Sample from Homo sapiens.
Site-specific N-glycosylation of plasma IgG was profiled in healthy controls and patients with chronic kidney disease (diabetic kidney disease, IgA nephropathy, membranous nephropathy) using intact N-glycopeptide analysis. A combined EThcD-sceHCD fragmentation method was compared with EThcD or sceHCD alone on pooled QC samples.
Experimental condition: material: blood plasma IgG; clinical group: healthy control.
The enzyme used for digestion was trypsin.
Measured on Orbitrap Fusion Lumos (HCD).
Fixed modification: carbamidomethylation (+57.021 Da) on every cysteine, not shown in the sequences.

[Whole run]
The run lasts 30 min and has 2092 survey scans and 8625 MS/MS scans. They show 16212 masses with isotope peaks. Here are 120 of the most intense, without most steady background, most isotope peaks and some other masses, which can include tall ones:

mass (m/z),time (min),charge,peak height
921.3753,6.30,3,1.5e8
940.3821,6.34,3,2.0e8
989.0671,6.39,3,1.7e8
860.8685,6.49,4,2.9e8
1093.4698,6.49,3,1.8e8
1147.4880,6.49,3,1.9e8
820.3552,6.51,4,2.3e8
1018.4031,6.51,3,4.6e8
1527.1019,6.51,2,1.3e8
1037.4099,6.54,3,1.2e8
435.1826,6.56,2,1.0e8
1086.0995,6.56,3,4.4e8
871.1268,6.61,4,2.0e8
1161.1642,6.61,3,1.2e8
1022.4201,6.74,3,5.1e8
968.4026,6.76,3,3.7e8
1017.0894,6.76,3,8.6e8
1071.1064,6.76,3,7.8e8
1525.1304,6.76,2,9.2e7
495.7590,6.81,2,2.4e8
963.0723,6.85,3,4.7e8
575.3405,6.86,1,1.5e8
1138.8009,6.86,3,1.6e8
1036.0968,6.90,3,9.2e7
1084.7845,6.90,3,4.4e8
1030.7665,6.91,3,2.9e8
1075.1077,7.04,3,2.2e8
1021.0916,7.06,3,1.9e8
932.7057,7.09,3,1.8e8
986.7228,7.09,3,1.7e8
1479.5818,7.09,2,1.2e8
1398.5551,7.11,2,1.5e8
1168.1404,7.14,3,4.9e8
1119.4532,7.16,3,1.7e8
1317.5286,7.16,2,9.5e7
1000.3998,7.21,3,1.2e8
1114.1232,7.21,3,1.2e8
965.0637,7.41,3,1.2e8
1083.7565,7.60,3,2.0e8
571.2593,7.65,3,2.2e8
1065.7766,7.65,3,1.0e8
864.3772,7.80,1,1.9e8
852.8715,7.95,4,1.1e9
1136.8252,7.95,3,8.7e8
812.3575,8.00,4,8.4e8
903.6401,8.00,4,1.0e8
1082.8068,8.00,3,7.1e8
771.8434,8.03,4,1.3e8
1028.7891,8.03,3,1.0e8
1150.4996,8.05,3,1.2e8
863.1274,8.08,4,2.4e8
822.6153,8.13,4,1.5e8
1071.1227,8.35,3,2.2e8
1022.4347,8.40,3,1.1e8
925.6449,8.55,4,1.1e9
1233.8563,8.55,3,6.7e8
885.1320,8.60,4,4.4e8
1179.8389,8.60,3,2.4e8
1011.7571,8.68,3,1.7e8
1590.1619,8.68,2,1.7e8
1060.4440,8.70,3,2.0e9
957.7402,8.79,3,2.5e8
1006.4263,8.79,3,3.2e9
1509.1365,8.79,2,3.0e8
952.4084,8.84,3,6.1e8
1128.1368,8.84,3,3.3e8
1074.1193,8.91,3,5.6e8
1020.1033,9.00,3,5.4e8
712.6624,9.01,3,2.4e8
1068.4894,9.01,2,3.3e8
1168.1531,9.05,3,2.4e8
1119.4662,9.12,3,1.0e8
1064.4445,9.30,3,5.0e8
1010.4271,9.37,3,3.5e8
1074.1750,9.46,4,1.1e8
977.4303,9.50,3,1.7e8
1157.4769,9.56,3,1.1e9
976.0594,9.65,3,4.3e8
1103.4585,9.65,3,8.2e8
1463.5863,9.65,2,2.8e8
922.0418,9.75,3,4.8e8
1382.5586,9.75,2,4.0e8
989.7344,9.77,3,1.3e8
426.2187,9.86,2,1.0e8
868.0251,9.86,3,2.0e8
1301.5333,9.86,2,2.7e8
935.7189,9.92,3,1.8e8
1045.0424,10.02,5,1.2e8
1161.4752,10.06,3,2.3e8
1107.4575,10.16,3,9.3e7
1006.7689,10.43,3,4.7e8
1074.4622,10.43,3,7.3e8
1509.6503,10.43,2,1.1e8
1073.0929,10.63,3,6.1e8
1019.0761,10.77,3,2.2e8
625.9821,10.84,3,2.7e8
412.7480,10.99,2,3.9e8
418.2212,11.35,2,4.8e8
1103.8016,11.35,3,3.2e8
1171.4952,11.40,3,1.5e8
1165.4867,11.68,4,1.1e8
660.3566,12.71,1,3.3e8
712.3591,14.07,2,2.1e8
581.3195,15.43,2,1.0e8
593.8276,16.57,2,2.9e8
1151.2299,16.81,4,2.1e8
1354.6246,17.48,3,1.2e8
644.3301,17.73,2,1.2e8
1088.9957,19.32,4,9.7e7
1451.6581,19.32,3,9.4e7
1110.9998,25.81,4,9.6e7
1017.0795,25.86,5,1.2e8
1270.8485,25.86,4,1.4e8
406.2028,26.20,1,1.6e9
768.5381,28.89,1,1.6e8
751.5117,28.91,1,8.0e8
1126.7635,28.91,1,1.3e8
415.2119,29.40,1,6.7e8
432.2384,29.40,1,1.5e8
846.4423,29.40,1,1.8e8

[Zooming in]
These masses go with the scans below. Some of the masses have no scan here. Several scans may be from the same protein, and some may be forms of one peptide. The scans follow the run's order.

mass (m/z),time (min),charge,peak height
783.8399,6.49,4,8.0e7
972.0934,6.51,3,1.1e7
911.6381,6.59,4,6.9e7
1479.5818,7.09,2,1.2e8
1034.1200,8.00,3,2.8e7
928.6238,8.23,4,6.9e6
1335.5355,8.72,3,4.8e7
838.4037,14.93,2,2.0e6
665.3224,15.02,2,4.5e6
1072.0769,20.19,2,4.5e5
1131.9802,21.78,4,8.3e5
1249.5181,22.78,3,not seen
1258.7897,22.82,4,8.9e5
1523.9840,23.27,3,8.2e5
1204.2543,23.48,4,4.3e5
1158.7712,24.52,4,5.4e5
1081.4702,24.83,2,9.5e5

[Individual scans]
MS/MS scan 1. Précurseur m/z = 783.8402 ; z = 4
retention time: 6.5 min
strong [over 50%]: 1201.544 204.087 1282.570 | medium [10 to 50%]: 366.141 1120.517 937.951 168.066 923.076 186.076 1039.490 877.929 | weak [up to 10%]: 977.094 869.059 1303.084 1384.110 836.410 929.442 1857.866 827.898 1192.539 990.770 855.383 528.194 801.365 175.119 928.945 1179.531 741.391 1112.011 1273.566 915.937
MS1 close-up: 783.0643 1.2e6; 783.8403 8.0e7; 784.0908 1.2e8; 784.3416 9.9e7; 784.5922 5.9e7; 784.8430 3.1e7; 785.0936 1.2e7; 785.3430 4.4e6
Possible sequences: no peptide assigned

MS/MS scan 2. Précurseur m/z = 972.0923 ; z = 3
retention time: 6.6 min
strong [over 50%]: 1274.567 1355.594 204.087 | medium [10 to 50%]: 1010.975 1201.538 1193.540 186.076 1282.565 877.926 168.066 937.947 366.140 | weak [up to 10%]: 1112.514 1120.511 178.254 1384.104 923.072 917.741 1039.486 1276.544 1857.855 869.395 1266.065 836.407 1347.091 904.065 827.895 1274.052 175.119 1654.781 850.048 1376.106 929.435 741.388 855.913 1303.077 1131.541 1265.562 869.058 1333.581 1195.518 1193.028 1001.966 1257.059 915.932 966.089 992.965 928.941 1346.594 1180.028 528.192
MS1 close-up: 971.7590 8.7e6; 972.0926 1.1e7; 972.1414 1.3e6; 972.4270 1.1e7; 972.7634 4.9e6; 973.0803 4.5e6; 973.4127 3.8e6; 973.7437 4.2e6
Possible sequences: unknown

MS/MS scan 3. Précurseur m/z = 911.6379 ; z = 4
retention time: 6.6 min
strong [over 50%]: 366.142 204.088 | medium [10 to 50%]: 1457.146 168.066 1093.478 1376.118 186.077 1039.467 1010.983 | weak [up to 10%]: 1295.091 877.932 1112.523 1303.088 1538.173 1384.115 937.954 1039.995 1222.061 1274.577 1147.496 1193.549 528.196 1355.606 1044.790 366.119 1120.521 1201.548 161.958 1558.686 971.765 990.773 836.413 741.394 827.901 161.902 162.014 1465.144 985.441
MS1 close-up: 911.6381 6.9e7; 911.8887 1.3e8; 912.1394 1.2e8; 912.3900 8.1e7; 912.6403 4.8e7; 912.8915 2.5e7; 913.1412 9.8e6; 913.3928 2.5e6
Possible sequences: unidentified

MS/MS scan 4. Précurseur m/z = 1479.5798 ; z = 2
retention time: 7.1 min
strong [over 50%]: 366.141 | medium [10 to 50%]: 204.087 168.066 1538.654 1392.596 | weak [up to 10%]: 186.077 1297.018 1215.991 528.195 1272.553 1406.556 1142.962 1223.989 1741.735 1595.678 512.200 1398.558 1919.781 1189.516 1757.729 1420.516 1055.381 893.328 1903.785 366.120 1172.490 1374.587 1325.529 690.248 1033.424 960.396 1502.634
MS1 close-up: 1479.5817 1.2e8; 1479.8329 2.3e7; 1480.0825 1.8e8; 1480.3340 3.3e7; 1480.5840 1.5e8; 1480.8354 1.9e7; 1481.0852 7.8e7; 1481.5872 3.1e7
Possible sequences: none found

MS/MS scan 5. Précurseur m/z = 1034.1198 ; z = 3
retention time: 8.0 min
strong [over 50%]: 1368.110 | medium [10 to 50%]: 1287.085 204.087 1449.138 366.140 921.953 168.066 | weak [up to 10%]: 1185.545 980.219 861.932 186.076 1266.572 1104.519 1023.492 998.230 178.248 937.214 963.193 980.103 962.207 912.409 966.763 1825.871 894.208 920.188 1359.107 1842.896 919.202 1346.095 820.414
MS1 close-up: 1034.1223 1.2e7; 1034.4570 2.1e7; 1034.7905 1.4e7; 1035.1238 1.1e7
Possible sequences: unassigned

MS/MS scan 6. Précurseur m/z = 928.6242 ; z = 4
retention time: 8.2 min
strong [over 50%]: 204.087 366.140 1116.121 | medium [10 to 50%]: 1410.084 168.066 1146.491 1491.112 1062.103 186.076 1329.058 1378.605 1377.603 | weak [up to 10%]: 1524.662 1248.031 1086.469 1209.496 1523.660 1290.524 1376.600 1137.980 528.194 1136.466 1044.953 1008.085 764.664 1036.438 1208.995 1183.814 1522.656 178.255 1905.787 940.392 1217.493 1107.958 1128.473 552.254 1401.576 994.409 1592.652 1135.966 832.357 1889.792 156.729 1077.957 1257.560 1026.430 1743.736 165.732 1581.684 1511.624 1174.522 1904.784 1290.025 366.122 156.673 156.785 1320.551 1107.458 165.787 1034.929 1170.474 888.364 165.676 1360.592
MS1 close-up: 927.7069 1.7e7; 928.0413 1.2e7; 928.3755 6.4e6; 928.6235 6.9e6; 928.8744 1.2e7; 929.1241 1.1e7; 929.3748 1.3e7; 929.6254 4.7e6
Possible sequences: no confident match

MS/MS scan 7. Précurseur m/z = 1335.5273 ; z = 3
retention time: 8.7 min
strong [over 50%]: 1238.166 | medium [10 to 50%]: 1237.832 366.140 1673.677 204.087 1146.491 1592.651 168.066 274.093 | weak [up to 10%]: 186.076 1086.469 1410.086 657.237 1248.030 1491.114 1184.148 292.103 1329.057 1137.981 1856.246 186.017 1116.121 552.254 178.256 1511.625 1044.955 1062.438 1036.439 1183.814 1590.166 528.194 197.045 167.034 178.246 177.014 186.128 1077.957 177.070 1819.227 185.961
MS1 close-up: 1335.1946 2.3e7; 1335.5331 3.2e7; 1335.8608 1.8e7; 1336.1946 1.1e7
Possible sequences: no reliable match

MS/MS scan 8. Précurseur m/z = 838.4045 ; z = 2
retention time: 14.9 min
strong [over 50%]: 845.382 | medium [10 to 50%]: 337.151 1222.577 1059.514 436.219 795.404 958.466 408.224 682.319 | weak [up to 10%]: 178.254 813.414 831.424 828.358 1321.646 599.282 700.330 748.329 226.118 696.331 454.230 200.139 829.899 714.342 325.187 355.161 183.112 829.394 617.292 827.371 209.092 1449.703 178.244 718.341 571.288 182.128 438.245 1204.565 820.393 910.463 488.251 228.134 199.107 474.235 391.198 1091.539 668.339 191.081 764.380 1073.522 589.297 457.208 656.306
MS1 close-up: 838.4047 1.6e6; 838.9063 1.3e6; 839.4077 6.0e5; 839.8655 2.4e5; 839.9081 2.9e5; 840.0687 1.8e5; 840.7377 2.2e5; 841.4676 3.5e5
Possible sequences:
#1 EPQVYTLPPSREEM - 0.99
Protein: Immunoglobulin heavy constant gamma 2 (IGHG2, P01859) (or a close relative)
Assignments:
845.38,y7
337.15,b3-H2O
1222.58,y10
1059.51,y9
436.22,b4-H2O
958.47,y8
813.41,b7-H2O
831.42,b7
828.36,y7-NH3
1321.65,y11
599.28,b5-H2O
700.33,b6-H2O
748.33,y6
226.12,int PQ
696.33,int PPSREE
454.23,b4
200.14,int QV-CO
829.90,prec-H2O^2+ iso1
325.19,int PQV
355.16,b3
829.39,prec-H2O^2+
617.29,b5
827.37,y7-H2O
209.09,b2-H2O
1449.70,y12
718.34,b6
438.25,int PPSR
1204.57,y10-H2O
910.46,b8-H2O
488.25,int PQVY
228.13,int QV
199.11,a2
391.20,int QVY
589.30,a5

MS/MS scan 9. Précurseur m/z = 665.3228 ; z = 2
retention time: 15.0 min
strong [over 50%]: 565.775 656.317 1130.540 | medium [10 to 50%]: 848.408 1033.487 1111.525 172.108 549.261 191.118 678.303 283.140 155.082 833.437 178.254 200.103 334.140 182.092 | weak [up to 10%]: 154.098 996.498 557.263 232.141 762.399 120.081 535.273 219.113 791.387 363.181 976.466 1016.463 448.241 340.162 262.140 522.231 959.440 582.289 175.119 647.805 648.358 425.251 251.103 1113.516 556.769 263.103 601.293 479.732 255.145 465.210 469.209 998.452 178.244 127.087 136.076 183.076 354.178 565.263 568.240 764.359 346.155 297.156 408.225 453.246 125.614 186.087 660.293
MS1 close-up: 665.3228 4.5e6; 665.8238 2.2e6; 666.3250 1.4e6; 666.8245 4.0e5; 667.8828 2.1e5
Possible sequences:
#1 AFDYANLSSVDK - 0.99
Protein: Protease 1 (P15636, Achromobacter lyticus), a common contaminant
Assignments:
656.32,prec-H2O^2+
1111.53,y10
191.12,a2
833.44,y8
334.14,b3
996.50,y9
762.40,y7
120.08,immonium F
535.27,y5
219.11,b2
448.24,y4
262.14,y2
648.36,y6
136.08,immonium Y
568.24,b5

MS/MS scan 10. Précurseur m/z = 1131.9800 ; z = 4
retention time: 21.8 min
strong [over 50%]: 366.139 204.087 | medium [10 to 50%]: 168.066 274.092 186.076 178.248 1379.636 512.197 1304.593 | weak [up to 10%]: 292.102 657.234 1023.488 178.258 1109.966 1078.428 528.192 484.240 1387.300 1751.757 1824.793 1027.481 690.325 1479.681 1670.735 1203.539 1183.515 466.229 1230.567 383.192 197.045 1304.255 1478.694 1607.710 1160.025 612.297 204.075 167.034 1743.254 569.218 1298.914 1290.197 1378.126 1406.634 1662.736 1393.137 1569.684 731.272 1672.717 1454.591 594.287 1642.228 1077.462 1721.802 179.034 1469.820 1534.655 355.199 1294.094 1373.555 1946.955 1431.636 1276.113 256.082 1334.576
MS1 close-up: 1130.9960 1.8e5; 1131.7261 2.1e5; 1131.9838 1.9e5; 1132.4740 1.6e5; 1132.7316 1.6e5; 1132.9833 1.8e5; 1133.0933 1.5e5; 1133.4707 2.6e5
Possible sequences:
#1 NVSCPQLEVPVCPSGFQLSCK carrying about 2118 Da of N-glycan of unsettled composition, taking the precursor as the M+1 isotope peak - 0.90
Protein: von Willebrand factor (VWF, P04275)
Assignments:
366.14,ox HexHexNAc
204.09,ox HexNAc
168.07,ox HexNAc-2H2O
186.08,ox HexNAc-H2O
1379.64,y12
512.20,ox HexHexNAcFuc
1023.49,y9
528.19,ox Hex2HexNAc
1027.48,b9
690.33,y12^2+
1183.52,y10
1478.69,y13
1607.71,b15-NH3
1378.13,Y1+Fuc^2+
1406.63,Y2^2+

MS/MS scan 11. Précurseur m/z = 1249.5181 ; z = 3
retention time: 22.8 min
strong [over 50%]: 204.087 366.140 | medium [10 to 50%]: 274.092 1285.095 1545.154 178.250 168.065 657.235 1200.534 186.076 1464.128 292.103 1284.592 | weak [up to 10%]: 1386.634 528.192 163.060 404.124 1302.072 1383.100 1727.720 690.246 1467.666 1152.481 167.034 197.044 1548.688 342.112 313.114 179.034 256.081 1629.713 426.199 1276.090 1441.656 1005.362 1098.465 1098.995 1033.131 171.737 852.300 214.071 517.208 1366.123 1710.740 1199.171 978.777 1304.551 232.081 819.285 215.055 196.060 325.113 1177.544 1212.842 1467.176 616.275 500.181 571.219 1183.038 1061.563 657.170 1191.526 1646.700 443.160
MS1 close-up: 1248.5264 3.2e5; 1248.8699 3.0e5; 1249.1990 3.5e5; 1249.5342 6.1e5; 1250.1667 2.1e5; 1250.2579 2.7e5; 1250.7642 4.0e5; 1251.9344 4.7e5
Possible sequences: no confident match

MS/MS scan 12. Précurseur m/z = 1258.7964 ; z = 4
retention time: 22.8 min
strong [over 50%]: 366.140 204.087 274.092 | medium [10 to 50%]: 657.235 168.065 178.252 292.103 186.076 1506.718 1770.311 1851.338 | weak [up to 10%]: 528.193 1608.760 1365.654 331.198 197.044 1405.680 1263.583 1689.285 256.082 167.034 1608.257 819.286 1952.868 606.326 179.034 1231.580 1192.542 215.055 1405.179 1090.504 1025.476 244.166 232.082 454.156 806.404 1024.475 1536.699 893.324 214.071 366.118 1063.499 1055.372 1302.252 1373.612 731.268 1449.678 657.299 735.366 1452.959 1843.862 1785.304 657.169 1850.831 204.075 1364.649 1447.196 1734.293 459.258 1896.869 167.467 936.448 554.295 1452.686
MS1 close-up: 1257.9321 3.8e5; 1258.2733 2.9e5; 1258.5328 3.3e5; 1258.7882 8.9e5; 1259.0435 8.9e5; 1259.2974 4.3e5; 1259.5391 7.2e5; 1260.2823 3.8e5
Possible sequences:
#1 LPTQNITFQTESSVAEQEAEFQSPK, glycosylated (about 2223 Da of glycan, composition uncertain) - 0.90
Protein: Inter-alpha-trypsin inhibitor heavy chain H4 (ITIH4, Q14624)
Assignments:
366.14,ox HexHexNAc
204.09,ox HexNAc
168.07,ox HexNAc-2H2O
186.08,ox HexNAc-H2O
1506.72,Y1^2+
1770.31,Y4^2+
1851.34,Y5^2+
528.19,ox Hex2HexNAc
1608.76,Y2^2+ iso1
331.20,y3
1405.68,Y0^2+ iso1
1263.58,y11
1689.29,Y3^2+
1608.26,Y2^2+
606.33,y5
1192.54,y10
1405.18,Y0^2+
244.17,y2
806.40,y7
1536.70,y14
1063.50,y9
1449.68,y13
735.37,y6
459.26,y4
554.30,b5

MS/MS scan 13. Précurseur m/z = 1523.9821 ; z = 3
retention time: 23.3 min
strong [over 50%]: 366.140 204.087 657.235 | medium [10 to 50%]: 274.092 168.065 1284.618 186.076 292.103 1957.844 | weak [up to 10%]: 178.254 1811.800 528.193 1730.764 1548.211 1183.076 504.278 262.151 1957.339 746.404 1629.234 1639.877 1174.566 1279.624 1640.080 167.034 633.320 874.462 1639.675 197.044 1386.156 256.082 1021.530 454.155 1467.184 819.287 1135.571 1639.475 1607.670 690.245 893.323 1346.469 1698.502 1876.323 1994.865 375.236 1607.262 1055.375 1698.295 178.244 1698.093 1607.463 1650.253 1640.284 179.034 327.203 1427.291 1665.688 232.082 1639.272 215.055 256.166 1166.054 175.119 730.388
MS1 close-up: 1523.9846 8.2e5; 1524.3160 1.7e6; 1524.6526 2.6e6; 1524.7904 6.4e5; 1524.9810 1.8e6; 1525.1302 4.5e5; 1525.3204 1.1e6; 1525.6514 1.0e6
Possible sequences:
#1 AALAAFNAQNN[+2204.7724]GSNFQLEEISR - 0.90
Protein: Alpha-2-HS-glycoprotein (AHSG, P02765)
Assignments:
366.14,ox HexHexNAc
204.09,ox HexNAc
657.24,ox HexHexNAcNeuAc
274.09,ox NeuAc-H2O
168.07,ox HexNAc-2H2O
1284.62,Y1^2+
186.08,ox HexNAc-H2O
292.10,ox NeuAc
528.19,ox Hex2HexNAc
1548.21,Y4^2+
1183.08,Y0^2+
504.28,y4
262.15,y2
746.40,y6
1629.23,Y5^2+
1279.62,y11
633.32,y5
874.46,y7
1386.16,Y2^2+
1021.53,y8
1467.18,Y3^2+
1135.57,y9
375.24,y3
327.20,b4
256.17,b3
175.12,y1
730.39,b8

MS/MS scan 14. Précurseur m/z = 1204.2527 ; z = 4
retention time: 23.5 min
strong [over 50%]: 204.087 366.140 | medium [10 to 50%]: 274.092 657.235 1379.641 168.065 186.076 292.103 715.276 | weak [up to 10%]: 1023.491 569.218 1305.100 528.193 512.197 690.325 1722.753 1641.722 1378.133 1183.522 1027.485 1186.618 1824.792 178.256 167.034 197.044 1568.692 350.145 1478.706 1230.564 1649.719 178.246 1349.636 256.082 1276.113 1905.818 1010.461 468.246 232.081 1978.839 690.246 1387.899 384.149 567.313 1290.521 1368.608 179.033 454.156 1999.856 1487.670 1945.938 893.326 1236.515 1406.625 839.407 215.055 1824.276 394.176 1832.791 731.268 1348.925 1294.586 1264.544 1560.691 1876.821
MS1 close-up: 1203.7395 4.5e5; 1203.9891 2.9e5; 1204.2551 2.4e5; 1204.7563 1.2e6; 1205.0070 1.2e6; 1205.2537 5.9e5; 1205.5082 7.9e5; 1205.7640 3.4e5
Possible sequences:
#1 NVSCPQLEVPVCPSGFQLSCK plus an N-glycan near 2408 Da; its composition is open - 0.90
Protein: von Willebrand factor (VWF, P04275)
Assignments:
204.09,ox HexNAc
366.14,ox HexHexNAc
274.09,ox NeuAc-H2O
657.24,ox HexHexNAcNeuAc
1379.64,y12
168.07,ox HexNAc-2H2O
186.08,ox HexNAc-H2O
292.10,ox NeuAc
1023.49,y9
1305.10,Y1^2+
528.19,ox Hex2HexNAc
690.33,y12^2+
1183.52,y10
1027.49,b9
1568.69,Y4^2+
1478.71,y13
1649.72,Y5^2+
1010.46,b9-NH3
468.25,int PQLE
567.31,int PQLEV
1487.67,Y3^2+
1945.94,y17
839.41,y7
394.18,y3

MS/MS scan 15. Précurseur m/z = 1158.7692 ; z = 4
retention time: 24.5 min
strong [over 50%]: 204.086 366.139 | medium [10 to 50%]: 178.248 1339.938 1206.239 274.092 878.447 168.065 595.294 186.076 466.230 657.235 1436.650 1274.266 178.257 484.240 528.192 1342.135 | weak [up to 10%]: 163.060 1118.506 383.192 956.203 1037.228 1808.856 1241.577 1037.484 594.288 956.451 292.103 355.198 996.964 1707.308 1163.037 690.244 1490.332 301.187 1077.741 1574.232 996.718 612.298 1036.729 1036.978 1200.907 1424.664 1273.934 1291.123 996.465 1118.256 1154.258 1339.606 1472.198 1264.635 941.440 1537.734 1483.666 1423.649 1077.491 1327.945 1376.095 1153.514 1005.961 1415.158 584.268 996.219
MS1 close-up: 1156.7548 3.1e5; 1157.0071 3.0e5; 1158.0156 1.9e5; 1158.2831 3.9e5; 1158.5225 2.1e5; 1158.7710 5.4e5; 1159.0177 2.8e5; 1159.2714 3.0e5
Possible sequences:
#1 SLGNVNFTVSAEALESQELCGTEVPSVPEHGR plus an N-glycan near 1216 Da; its composition is open, taking the precursor as the M+2 isotope peak - 0.90
Protein: Alpha-2-macroglobulin (A2M, P01023)
Assignments:
204.09,ox HexNAc
366.14,ox HexHexNAc
1206.24,Y1^3+
878.45,y8
168.07,ox HexNAc-2H2O
595.29,y5
186.08,ox HexNAc-H2O
1274.27,Y2^3+ iso1
528.19,ox Hex2HexNAc
1037.23,Y4^4+ iso2
1808.86,Y1^2+
1241.58,y23^2+
1037.48,Y4^4+ iso3
996.96,y18-H2O^2+
1707.31,Y0^2+
996.72,Y3^4+ iso2
1036.73,Y4^4+
1036.98,Y4^4+ iso1
1424.66,y13
1273.93,Y2^3+
1291.12,y24^2+
996.47,Y3^4+ iso1
1472.20,y27^2+
1264.64,y12
941.44,y17^2+
1537.73,y14
1327.95,Y3^3+
1005.96,y18^2+
1415.16,y26^2+
996.22,Y3^4+

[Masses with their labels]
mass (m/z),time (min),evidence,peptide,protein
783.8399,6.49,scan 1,unknown,-
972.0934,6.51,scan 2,unknown,-
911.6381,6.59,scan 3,unknown,-
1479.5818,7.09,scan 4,unknown,-
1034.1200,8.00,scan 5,unknown,-
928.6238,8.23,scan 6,unknown,-
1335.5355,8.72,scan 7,unknown,-
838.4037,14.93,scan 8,EPQVYTLPPSREEM,IGHG2 (or a close relative)
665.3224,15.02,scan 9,AFDYANLSSVDK,"Protease 1 (P15636) of Achromobacter lyticus, a contaminant"
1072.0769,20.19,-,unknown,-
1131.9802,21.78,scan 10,"NVSCPQLEVPVCPSGFQLSCK with an N-glycan of about 2118 Da, composition not settled, taking the precursor as the M+1 isotope peak",VWF
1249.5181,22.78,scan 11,unknown,-
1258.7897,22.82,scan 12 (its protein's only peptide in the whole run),LPTQNITFQTESSVAEQEAEFQSPK carrying about 2223 Da of N-glycan of unsettled composition,ITIH4 (rests on one peptide)
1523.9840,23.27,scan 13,AALAAFNAQNN[+2204.7724]GSNFQLEEISR,AHSG
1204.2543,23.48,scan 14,NVSCPQLEVPVCPSGFQLSCK plus an N-glycan near 2408 Da; its composition is open,VWF
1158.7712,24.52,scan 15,"SLGNVNFTVSAEALESQELCGTEVPSVPEHGR with an N-glycan of about 1216 Da, composition not settled, taking the precursor as the M+2 isotope peak",A2M
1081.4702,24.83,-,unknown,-